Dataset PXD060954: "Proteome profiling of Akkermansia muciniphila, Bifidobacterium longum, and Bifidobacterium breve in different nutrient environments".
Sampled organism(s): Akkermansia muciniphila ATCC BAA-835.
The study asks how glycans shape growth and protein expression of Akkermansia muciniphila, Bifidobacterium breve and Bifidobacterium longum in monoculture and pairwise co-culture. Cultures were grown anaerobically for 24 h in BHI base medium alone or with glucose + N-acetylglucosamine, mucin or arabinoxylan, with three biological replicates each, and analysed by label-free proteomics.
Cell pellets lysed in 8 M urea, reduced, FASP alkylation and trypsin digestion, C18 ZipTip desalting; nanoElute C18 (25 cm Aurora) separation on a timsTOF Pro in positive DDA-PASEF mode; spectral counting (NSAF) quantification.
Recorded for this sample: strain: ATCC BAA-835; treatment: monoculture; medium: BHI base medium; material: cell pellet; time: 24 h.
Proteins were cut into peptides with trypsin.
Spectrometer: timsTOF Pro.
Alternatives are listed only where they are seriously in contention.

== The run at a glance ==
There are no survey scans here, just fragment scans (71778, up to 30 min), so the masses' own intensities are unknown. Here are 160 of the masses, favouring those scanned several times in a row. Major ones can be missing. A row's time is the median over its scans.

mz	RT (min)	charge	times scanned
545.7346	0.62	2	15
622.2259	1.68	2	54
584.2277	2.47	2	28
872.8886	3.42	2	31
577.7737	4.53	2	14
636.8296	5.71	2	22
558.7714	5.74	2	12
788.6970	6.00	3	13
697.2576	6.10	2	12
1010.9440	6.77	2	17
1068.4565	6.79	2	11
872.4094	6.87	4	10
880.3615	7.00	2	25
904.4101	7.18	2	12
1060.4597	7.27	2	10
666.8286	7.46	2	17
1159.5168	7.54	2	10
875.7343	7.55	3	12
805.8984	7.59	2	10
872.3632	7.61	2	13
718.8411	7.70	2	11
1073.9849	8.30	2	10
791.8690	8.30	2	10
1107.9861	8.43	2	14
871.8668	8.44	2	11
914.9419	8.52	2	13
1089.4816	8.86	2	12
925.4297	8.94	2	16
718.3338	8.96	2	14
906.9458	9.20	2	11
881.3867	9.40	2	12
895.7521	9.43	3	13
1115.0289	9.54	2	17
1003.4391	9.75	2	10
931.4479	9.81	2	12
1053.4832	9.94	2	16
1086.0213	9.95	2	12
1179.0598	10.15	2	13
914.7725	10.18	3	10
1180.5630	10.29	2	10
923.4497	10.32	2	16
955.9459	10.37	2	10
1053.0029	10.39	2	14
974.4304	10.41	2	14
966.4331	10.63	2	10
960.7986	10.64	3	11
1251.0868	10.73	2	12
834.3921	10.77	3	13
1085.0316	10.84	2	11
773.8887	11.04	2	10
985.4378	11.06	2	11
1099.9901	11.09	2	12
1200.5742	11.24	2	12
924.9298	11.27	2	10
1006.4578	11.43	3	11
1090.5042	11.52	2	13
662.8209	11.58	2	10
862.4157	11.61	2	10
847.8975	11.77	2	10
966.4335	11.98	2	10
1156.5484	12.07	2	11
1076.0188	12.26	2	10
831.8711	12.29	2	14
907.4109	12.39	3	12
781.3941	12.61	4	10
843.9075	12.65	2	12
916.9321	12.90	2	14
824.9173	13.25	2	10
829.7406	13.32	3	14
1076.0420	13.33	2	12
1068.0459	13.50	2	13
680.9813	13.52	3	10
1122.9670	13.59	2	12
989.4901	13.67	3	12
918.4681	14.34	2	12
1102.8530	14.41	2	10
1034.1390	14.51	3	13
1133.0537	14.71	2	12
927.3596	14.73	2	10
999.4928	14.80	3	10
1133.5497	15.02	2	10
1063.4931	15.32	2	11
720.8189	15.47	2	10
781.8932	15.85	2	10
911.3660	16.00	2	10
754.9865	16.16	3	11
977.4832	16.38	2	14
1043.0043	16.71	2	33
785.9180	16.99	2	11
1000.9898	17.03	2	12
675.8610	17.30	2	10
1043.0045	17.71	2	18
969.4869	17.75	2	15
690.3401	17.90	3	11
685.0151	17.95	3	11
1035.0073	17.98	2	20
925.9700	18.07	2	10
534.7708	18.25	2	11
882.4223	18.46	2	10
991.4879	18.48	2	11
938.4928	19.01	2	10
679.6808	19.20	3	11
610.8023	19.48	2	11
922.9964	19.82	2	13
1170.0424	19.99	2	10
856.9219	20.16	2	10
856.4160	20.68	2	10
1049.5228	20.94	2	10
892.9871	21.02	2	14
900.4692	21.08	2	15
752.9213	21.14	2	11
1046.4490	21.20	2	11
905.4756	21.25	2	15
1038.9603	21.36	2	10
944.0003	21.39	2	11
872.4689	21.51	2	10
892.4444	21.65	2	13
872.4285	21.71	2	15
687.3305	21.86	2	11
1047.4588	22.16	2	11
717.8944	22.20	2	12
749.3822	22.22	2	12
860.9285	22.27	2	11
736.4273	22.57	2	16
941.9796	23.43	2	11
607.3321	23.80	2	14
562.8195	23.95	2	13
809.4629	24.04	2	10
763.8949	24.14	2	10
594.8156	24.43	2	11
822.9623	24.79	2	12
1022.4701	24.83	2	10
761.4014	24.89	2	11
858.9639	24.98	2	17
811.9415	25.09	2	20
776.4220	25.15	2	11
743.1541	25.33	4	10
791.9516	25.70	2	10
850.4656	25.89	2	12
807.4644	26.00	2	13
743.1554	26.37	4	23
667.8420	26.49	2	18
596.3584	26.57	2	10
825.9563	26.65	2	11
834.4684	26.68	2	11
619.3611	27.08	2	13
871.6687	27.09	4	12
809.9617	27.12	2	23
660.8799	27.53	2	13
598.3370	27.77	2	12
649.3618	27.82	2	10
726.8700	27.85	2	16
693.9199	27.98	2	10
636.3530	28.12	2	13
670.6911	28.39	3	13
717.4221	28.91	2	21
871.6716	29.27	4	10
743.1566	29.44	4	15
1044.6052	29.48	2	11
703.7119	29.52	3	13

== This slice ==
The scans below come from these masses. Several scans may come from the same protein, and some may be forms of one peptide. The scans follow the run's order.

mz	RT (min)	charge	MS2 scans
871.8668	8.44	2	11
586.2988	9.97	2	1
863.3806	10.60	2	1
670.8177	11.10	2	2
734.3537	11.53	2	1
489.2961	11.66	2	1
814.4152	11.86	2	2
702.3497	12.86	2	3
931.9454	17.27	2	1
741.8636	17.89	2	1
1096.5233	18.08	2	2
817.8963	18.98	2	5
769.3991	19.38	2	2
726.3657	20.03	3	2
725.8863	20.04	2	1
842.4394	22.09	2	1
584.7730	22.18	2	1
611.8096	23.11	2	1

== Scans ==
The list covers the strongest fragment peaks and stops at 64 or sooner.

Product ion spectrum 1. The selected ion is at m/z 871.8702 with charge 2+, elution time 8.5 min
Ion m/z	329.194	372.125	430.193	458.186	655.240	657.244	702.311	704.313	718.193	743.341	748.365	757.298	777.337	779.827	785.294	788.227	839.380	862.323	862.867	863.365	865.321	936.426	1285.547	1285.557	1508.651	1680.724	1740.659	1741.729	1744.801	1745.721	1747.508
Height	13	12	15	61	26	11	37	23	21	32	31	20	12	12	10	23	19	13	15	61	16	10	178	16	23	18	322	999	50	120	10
Candidates:
* YATGM[Oxidation]DPN[Deamidated]QPC[Carbamidomethyl]GSVTK (low)
* YATGM[Oxidation]DPNQ[Deamidated]PC[Carbamidomethyl]GSVTK (very low)
Fragment annotation, taking the likeliest candidate: parent-NH3 2+ (863.365) | y(7) (748.365) | b(6) (655.240) | y(14) (1508.651) | parent-H2O 2+ (862.867)

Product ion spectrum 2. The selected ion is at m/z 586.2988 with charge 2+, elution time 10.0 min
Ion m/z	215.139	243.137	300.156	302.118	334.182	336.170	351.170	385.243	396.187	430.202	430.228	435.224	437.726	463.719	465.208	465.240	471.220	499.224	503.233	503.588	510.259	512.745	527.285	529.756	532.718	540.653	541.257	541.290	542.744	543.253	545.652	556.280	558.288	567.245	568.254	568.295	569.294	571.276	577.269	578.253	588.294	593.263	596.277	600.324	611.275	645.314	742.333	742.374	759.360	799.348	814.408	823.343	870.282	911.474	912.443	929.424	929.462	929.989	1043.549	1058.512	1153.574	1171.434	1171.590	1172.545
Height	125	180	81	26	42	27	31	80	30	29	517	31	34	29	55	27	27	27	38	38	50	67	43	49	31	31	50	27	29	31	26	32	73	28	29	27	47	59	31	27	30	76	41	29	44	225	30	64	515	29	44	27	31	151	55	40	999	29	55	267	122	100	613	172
Candidates:
* IEGLNSQPEGK (very high)
Fragment annotation: y(9) (929.462) | parent (1171.590) | y(4) (430.228) | y(7) (759.360) | y(10) (1058.512) | y(6) (645.314) | b(2) (243.137) | y(9)-H2O (911.474) | a(2) (215.139) | b(3) (300.156) | y(5) (558.288) | b(7) (742.374) | y(9)-NH3 (912.443) | b(5)-NH3 (510.259) | y(5)-NH3 (541.257) | y(10) 2+ (529.756) | b(5) (527.285) | y(7)-NH3 (742.333) | y(9) 2+ (465.240)

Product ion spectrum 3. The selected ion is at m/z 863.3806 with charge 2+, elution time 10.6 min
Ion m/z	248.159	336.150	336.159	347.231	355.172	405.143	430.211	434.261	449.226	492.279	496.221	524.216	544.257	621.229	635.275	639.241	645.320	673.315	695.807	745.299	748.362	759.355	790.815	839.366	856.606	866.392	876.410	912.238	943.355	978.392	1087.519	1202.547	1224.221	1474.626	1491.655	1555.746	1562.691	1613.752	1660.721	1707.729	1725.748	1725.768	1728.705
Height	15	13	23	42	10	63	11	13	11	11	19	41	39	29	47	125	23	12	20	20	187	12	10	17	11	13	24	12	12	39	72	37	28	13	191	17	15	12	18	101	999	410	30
Candidates:
* YATGMDPNQPC[Carbamidomethyl]GSVTK (very high)
Fragment annotation: parent (1725.748) | y(14) (1491.655) | y(7) (748.362) | b(6) (639.241) | y(10) (1087.519) | internal-TGMD (405.143) | y(3) (347.231) | b(5) (524.216) | y(10) 2+ (544.257) | b(9) (978.392) | y(11) (1202.547) | b(6)-H2O (621.229) | y(8) (876.410) | b(3) (336.159) | y(13) 2+ (695.807) | a(5) (496.221) | y(15) (1562.691) | y(2) (248.159) | y(14)-NH3 (1474.626) | y(4) (434.261)

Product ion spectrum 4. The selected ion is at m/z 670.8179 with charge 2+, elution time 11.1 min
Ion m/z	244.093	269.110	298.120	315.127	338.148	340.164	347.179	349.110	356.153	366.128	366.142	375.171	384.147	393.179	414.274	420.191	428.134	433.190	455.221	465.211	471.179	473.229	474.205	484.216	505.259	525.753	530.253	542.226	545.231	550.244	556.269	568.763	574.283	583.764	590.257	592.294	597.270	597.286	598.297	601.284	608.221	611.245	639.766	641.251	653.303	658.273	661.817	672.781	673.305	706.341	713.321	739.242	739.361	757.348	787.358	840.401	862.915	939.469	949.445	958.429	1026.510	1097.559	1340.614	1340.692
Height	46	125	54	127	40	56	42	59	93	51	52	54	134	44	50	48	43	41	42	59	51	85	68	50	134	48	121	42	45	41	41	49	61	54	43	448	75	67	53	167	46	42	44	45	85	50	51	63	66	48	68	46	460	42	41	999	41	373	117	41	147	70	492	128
Candidates:
* ENASVTFSGTEAK (very high)
Fragment annotation: y(8) (840.401) | y(7) (739.361) | y(6) (592.294) | y(9) (939.469) | y(10) (1026.510) | y(5) (505.259) | b(4)-H2O (384.147) | b(3) (315.127) | y(11) (1097.559) | y(12)-H2O 2+ (597.286) | y(6)-H2O (574.283) | parent-H2O 2+ (661.817) | b(2) (244.093) | internal-TFSG (393.179)

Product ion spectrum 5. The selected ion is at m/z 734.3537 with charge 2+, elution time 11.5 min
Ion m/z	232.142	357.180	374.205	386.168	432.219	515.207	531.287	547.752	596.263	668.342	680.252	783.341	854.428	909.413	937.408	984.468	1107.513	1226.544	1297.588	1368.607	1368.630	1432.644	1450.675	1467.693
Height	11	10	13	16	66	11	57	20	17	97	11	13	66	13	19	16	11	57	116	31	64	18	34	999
Candidates:
* VAADQEWHVAEGR (very high)
Fragment annotation: parent (1467.693) | y(11) (1297.588) | y(6) (668.342) | y(7) (854.428) | y(4) (432.219) | y(12) (1368.630) | y(5) (531.287) | y(10) (1226.544) | y(9)-NH3 2+ (547.752) | b(8) (937.408) | b(6)-H2O (596.263) | internal-AADQ (386.168) | b(7)-NH3 (783.341) | a(8) (909.413) | b(10) (1107.513) | y(2) (232.142) | b(4) (357.180)

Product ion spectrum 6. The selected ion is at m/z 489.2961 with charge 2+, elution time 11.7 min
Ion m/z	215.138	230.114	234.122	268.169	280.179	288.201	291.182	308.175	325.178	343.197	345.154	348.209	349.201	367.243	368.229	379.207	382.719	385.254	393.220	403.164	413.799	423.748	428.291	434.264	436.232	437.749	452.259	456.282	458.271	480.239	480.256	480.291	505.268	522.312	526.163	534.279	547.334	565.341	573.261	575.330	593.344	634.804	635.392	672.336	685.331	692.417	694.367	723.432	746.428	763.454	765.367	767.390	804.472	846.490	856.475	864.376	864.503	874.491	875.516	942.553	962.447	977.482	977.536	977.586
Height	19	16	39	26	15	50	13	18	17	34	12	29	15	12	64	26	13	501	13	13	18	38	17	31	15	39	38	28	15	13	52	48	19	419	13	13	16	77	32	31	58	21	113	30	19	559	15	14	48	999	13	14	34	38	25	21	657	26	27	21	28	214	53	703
Candidates:
* LTAGLHPIR (very high)
Fragment annotation: y(7) (763.454) | parent (977.586) | y(8) (864.503) | y(6) (692.417) | y(3) (385.254) | y(4) (522.312) | y(5) (635.392) | a(6) (565.341) | y(3)-NH3 (368.229) | b(6) (593.344) | y(2) (288.201) | parent-H2O 2+ (480.291) | y(7)-NH3 (746.428) | y(8)-H2O (846.490) | y(8)-H2O 2+ (423.748) | b(4) (343.197) | b(6)-H2O (575.330) | b(5) (456.282) | b(3)-H2O (268.169) | internal-AGLH (379.207) | b(2) (215.138) | internal-TAG (230.114) | y(3)-H2O (367.243)

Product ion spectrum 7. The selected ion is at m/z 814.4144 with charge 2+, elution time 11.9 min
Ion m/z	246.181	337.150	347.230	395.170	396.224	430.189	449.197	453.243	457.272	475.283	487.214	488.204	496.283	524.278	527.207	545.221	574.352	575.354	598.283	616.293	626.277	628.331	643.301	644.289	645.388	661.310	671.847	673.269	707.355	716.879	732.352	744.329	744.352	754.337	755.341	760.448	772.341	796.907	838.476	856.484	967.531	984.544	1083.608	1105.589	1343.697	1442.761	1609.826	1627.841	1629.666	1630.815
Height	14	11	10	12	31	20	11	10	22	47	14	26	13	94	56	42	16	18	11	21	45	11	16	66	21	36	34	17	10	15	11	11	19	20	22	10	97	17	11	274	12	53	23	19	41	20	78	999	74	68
Candidates:
* EGVSGDVQPNAVQTVK (very high)
Fragment annotation: y(8) (856.484) | b(8) (772.341) | b(7) (644.289) | b(6)-H2O (527.207) | y(9) (984.544) | y(4) (475.283) | b(7)-H2O (626.277) | b(6) (545.221) | y(13) 2+ (671.847) | y(10) (1083.608) | y(4)-H2O (457.272) | a(7) (616.293) | y(6) (645.388) | b(8)-H2O (754.337) | b(5) (430.189) | a(8) (744.352) | y(5) (574.352) | y(2) (246.181) | y(8)-H2O (838.476) | y(12) 2+ (628.331) | y(3) (347.230)

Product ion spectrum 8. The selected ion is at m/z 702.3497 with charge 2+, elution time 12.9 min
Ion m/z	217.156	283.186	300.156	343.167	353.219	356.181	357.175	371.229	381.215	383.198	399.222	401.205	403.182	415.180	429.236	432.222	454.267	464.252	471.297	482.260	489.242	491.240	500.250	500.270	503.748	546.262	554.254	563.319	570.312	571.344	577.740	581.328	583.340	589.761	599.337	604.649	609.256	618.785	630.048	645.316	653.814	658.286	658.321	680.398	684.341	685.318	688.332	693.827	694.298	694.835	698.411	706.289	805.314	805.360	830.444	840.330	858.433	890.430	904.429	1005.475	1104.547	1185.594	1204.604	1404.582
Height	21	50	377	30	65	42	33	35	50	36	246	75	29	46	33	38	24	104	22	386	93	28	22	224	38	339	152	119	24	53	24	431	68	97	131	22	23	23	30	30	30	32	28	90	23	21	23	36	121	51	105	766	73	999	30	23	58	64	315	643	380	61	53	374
Candidates:
* EAVVTVVC[Carbamidomethyl]GGEQR (very high)
Fragment annotation: y(7) (805.360) | y(6) (706.289) | y(9) (1005.475) | b(6)-H2O (581.328) | b(5)-H2O (482.260) | y(10) (1104.547) | b(3) (300.156) | y(5) (546.262) | y(8) (904.429) | b(4) (399.222) | b(5) (500.270) | b(6) (599.337) | b(7) (698.411) | y(4) (489.242) | b(7)-H2O (680.398) | y(11)-H2O (1185.594) | b(8) (858.433) | a(6) (571.344) | b(4)-H2O (381.215) | y(3) (432.222) | parent-NH3 2+ (693.827) | a(4) (371.229) | a(8) (830.444) | y(7) 2+ (403.182)

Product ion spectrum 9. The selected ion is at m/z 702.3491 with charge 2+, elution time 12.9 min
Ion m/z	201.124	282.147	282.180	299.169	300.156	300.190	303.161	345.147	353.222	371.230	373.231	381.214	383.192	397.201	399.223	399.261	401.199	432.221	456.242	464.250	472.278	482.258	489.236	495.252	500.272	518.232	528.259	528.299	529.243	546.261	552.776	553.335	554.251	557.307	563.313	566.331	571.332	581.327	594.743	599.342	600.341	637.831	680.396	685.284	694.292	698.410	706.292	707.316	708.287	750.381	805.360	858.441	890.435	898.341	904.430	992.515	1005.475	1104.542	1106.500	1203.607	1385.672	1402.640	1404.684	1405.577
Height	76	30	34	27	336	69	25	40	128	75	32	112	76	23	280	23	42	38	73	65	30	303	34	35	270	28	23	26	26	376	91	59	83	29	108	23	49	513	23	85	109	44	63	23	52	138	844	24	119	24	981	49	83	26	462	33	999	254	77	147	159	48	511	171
Same precursor as scan 8 and at about the same time. The peaks in common include scan 8's y(3), y(4), y(5), y(6), y(7), y(8), y(9) and y(10).
Candidates:
* EAVVTVVC[Carbamidomethyl]GGEQR (very high)
Fragment annotation: y(9) (1005.475) | y(7) (805.360) | y(6) (706.292) | b(6)-H2O (581.327) | y(8) (904.430) | y(5) (546.261) | b(3) (300.156) | b(5)-H2O (482.258) | b(4) (399.223) | b(5) (500.272) | y(10) (1104.542) | y(11) (1203.607) | b(7) (698.410) | b(4)-H2O (381.214) | y(10) 2+ (552.776) | b(6) (599.342) | internal-VT (201.124) | a(4) (371.230) | internal-VVT (300.190) | b(7)-H2O (680.396) | b(8) (858.441) | y(12) 2+ (637.831) | y(3) (432.221) | internal-VVT-H2O (282.180) | y(4) (489.236) | b(3)-H2O (282.147) | a(5) (472.278) | y(5)-NH3 (529.243) | internal-VVTV (399.261) | y(5)-H2O (528.259)

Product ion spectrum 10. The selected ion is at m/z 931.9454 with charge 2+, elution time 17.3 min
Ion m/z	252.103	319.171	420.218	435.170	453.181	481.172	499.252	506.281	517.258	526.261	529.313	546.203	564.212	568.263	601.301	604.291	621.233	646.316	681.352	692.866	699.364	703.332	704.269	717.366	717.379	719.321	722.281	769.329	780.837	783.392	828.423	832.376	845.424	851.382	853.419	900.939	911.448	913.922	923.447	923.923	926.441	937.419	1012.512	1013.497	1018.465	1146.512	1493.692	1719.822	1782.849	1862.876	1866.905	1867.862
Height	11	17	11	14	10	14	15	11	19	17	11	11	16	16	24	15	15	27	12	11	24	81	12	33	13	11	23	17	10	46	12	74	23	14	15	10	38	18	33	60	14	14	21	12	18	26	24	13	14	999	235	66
Candidates:
* AASSSLSLQWEGPETSGR (very high)
Fragment annotation: parent (1862.876) | y(7) (703.332) | y(8) (832.376) | y(6) (646.316) | y(10) (1146.512) | b(8)-H2O (699.364) | b(9) (845.424) | b(6) (517.258) | y(9) (1018.465) | y(3) (319.171) | b(6)-H2O (499.252) | b(7) (604.291) | b(8) (717.379) | b(10)-H2O (1013.497) | y(4) (420.218)
Apparently also in the isolation window: EM[Oxidation]GFTGTLTGAGSLTYSR/2 at m/z 932.94, with b(4) (481.172) | y(4) (526.261) | y(7) (783.392) | y(9) (911.448)

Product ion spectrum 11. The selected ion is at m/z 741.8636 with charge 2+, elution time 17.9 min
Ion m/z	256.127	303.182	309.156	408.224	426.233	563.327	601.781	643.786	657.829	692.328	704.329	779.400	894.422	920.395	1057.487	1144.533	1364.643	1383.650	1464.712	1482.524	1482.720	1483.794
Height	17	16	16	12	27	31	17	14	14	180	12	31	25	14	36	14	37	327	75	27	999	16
Candidates:
* VPGTAYDTDLFGAR (high)
Fragment annotation: parent (1482.720) | y(13) (1383.650) | y(13) 2+ (692.328) | y(9) (1057.487) | y(7) (779.400) | y(5) (563.327) | b(5) (426.233) | y(8) (894.422) | internal-PGT (256.127) | b(9) (920.395) | b(7) (704.329) | b(5)-H2O (408.224)

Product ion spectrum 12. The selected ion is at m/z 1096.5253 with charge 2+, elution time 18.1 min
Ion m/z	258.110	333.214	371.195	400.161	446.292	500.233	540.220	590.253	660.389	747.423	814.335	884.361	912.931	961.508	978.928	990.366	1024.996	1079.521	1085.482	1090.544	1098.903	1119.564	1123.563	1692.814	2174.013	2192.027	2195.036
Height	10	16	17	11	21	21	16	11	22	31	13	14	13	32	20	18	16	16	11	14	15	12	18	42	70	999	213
Candidates:
* QLEEGPC[Carbamidomethyl]STGATDVSDVLSVK (high)
Fragment annotation: parent (2192.027) | y(17) (1692.814) | y(9) (961.508) | y(7) (747.423) | y(6) (660.389) | y(4) (446.292) | b(4) (500.233) | b(3) (371.195) | y(3) (333.214) | b(5)-NH3 (540.220) | b(8)-NH3 (884.361) | b(7) (814.335)

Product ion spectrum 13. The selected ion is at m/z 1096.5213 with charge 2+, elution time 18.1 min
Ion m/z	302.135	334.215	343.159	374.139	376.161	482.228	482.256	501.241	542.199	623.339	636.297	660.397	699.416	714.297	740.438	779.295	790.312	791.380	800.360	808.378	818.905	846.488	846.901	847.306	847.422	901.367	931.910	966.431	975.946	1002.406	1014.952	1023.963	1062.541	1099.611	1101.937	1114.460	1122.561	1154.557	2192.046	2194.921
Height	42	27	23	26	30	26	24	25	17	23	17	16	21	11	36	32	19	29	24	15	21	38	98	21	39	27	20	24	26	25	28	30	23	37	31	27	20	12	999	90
Candidates:
* QLEEGPC[Carbamidomethyl]STGATDVSDVLSVK (high)
Fragment annotation: y(17) 2+ (846.901) | y(8) (846.488) | y(20)-NH3 2+ (1023.963) | b(8) (901.367) | y(19) 2+ (975.946) | b(4)-H2O (482.228) | b(9) (1002.406) | b(6)-H2O (636.297) | y(6) (660.397)

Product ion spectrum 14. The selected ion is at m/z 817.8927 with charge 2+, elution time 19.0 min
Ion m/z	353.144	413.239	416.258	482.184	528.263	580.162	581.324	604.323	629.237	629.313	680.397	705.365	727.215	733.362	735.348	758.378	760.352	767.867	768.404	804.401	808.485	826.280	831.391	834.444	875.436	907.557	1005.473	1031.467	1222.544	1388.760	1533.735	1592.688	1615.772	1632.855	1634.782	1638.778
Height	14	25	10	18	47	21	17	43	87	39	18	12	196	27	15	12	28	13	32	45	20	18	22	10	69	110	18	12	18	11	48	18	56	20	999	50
Candidates:
* TPTLDTMAAEGMQLR (very high)
Fragment annotation: parent (1634.782) | y(8) (875.436) | y(14) (1533.735) | b(5) (528.263) | y(7) (804.401) | y(5) (604.323) | b(6) (629.313) | b(7) (760.352) | y(6) (733.362) | b(4) (413.239) | b(8) (831.391) | y(11) (1222.544) | b(10) (1031.467) | y(3) (416.258)

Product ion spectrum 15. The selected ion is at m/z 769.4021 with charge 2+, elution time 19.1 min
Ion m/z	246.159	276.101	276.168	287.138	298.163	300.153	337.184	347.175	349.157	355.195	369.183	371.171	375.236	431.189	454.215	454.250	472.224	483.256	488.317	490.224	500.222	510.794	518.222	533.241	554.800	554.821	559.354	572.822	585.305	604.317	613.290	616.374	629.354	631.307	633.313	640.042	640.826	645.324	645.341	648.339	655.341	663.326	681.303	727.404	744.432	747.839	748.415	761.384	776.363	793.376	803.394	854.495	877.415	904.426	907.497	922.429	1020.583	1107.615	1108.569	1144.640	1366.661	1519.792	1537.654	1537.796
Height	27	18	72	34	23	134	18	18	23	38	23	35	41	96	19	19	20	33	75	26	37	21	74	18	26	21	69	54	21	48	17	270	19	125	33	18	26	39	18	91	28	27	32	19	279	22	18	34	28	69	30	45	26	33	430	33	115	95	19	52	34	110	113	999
Candidates:
* LEGMSLYQGALVTR (very high)
Fragment annotation: parent (1537.796) | y(8) (907.497) | y(7) (744.432) | y(6) (616.374) | b(3) (300.153) | b(6) (631.307) | y(9) (1020.583) | b(4) (431.189) | y(10) (1107.615) | y(12) 2+ (648.339) | y(4) (488.317) | b(5) (518.222) | y(2) (276.168) | y(5) (559.354) | y(3) (375.236) | b(5)-H2O (500.222) | b(8) (922.429) | b(8)-H2O (904.426) | b(7)-H2O (776.363) | y(9) 2+ (510.794) | y(8) 2+ (454.250) | y(7)-NH3 (727.404) | internal-GMS (276.101) | b(6)-H2O (613.290)

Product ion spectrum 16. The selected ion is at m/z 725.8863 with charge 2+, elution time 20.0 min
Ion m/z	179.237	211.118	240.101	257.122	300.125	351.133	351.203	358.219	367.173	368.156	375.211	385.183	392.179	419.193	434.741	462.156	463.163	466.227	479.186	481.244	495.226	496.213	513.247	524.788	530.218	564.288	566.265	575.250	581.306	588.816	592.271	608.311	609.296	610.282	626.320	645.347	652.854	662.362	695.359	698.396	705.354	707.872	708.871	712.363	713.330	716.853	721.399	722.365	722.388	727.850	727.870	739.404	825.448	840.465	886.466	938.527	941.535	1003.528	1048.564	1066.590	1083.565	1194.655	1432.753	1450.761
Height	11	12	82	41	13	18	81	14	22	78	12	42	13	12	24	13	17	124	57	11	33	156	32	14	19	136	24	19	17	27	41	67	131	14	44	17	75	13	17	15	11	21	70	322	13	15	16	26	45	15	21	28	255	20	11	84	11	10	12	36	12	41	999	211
Candidates:
* QQQQIIFVDGFK (very high)
Fragment annotation: y(6) (712.363) | y(7) (825.448) | parent (1450.761) | b(4)-NH3 (496.213) | b(5)-NH3 (609.296) | y(4) (466.227) | y(8) (938.527) | b(2)-NH3 (240.101) | y(3) (351.203) | b(3)-NH3 (368.156) | y(11)-H2O 2+ (652.854) | b(5)-H2O (608.311) | b(6)-NH3 (722.388) | b(5) (626.320) | b(3) (385.183) | y(10) (1194.655) | b(2) (257.122) | y(9) (1066.590) | b(4)-H2O (495.226) | b(4) (513.247) | b(6) (739.404) | y(10)-H2O 2+ (588.816) | b(3)-H2O (367.173) | b(6)-H2O (721.399) | y(9)-H2O 2+ (524.788) | internal-FVDG (419.193) | b(9)-NH3 (1083.565) | y(9)-H2O (1048.564) | b(7) (886.466)

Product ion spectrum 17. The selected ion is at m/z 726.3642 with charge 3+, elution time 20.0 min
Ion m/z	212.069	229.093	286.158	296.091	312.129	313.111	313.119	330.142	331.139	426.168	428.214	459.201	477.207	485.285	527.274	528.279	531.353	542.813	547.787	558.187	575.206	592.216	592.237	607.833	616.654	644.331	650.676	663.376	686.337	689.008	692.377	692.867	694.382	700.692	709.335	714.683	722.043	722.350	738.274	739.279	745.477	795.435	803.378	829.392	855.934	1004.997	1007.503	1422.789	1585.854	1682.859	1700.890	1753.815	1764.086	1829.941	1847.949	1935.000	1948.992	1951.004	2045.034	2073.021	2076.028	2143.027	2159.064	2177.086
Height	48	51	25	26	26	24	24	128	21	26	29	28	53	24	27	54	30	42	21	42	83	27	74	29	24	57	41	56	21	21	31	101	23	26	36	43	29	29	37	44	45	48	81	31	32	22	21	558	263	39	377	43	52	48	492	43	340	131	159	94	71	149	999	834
Candidates:
* NNTFDYPIENSHTLGTLLK (very high)
Fragment annotation: parent (2177.086) | y(13) (1422.789) | y(16) (1847.949) | y(15) (1700.890) | y(17) (1948.992) | y(14) (1585.854) | y(18)-H2O (2045.034) | b(3) (330.142) | b(5)-NH3 (575.206) | b(5) (592.237) | y(12) 2+ (663.376) | b(4) (477.207) | b(2) (229.093) | b(2)-NH3 (212.069) | y(16)-H2O (1829.941) | y(7) (745.477) | y(15)-H2O (1682.859) | b(6)-NH3 (738.274) | y(5) (531.353) | b(4)-H2O (459.201) | internal-FDY (426.168) | b(3)-H2O (312.129) | b(3)-NH3 (313.111) | y(16) 3+ (616.654) | y(9) 2+ (485.285)

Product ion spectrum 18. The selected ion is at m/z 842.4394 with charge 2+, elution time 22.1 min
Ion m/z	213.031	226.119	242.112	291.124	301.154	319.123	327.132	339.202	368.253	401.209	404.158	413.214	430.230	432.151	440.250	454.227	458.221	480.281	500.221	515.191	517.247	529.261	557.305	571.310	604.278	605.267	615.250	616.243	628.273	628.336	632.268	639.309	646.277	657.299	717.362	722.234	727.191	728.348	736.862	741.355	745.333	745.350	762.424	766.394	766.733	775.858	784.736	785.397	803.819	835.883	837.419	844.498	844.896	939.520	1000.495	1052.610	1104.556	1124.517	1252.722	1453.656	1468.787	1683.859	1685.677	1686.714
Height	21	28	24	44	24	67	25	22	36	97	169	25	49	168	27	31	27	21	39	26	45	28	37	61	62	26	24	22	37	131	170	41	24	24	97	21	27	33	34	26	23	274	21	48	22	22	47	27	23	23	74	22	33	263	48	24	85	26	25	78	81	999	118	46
Candidates:
* C[Carbamidomethyl]DGVSLLPTLAGVPER (high)
Fragment annotation: parent (1683.859) | b(7) (745.350) | y(9) (939.520) | b(6) (632.268) | a(4) (404.158) | b(4) (432.151) | y(6) (628.336) | y(3) (401.209) | y(5) (557.305) | internal-PTLAG (440.250) | y(12) (1252.722) | y(10) (1052.610) | y(15) 2+ (762.424)

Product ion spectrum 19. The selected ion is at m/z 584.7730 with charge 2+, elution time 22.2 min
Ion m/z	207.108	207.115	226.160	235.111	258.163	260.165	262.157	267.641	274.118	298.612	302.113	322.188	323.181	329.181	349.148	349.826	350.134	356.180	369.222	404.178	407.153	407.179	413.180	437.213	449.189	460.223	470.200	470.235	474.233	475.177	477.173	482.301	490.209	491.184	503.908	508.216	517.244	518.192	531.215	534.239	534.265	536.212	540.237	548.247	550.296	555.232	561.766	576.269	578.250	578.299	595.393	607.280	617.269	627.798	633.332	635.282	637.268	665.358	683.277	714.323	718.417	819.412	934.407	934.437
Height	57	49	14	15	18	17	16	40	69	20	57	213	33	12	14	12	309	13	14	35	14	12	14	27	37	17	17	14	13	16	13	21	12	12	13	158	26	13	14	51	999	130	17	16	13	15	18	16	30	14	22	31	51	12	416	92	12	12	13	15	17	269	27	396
Candidates:
* SFDWVPDFR (very high)
Fragment annotation: y(4) (534.265) | y(5) (633.332) | y(7) (934.437) | b(3) (350.134) | y(6) (819.412) | y(2) (322.188) | a(4) (508.216) | b(4) (536.212) | b(5) (635.282) | internal-DW-CO (274.118) | internal-DW (302.113) | b(5)-H2O (617.269) | a(2) (207.115) | y(3) (437.213) | y(4)-NH3 (517.244) | internal-FDWV (548.247) | b(6)-H2O (714.323)

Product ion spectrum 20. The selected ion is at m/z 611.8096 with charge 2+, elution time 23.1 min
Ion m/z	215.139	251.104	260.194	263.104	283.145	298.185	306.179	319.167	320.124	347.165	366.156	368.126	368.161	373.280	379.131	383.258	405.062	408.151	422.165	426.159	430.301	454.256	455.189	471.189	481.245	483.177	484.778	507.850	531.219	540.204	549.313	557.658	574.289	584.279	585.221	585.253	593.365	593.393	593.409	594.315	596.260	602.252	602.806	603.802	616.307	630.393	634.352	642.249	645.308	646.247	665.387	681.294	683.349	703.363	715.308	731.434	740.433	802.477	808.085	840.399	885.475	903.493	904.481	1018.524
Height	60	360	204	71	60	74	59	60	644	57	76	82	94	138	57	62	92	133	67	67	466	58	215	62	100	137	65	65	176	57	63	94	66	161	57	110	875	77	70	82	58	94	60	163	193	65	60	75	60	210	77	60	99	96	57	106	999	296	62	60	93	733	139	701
Candidates:
* GFDYFYGIIK (very high)
Fragment annotation: y(6) (740.433) | y(5) (593.365) | y(7) (903.493) | y(8) (1018.524) | b(3) (320.124) | y(4) (430.301) | y(2) (260.194) | internal-YFYG (531.219) | y(3) (373.280) | internal-FYGI (481.245) | internal-FYG (368.161) | internal-FD (263.104) | y(9)-H2O 2+ (574.289) | parent-H2O 2+ (602.806)

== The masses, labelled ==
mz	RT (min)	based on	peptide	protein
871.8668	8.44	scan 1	YATGM[Oxidation]DPN[Deamidated]QPC[Carbamidomethyl]GSVTK (uncertain)	Sulfatase (B2UQQ0), if the peptide is right
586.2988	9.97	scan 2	IEGLNSQPEGK	Sulfatase (B2UQQ0)
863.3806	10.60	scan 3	YATGMDPNQPC[Carbamidomethyl]GSVTK	Sulfatase (B2UQQ0)
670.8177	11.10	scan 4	ENASVTFSGTEAK	Sulfatase (B2UQQ0)
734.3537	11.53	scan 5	VAADQEWHVAEGR	Sulfatase (B2UQQ0)
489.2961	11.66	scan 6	LTAGLHPIR	Sulfatase (B2UQQ0)
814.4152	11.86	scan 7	EGVSGDVQPNAVQTVK	Sulfatase (B2UQQ0)
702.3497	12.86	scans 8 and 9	EAVVTVVC[Carbamidomethyl]GGEQR	Sulfatase (B2UQQ0)
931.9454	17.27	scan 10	AASSSLSLQWEGPETSGR	Sulfatase (B2UQQ0)
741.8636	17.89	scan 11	VPGTAYDTDLFGAR	Sulfatase (B2UQQ0)
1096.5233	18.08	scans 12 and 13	QLEEGPC[Carbamidomethyl]STGATDVSDVLSVK	Sulfatase (B2UQQ0)
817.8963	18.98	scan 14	TPTLDTMAAEGMQLR	Sulfatase (B2UQQ0)
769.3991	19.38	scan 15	LEGMSLYQGALVTR	Sulfatase (B2UQQ0)
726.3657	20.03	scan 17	NNTFDYPIENSHTLGTLLK	Sulfatase (B2UQQ0)
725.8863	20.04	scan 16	QQQQIIFVDGFK	Sulfatase (B2UQQ0)
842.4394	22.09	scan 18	C[Carbamidomethyl]DGVSLLPTLAGVPER	Sulfatase (B2UQQ0)
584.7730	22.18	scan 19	SFDWVPDFR	Sulfatase (B2UQQ0)
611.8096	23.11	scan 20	GFDYFYGIIK	Sulfatase (B2UQQ0)

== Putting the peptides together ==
- Scans 2, 3, 4, 5, 6, 7, 8, 9, 10, 11, 12, 13, 14, 15, 16, 17, 18, 19 and 20: 17 peptides of Sulfatase (Amuc_0953, B2UQQ0). These scans cover residues 92-102, 144-156, 239-265, 542-556, 586-604, 636-645, 680-693, 901-916, 948-959, 1043-1072, 1137-1161, 1168-1185, 1263-1275 and 1324-1339 of its 1414 residues. Scan 1 may belong here too.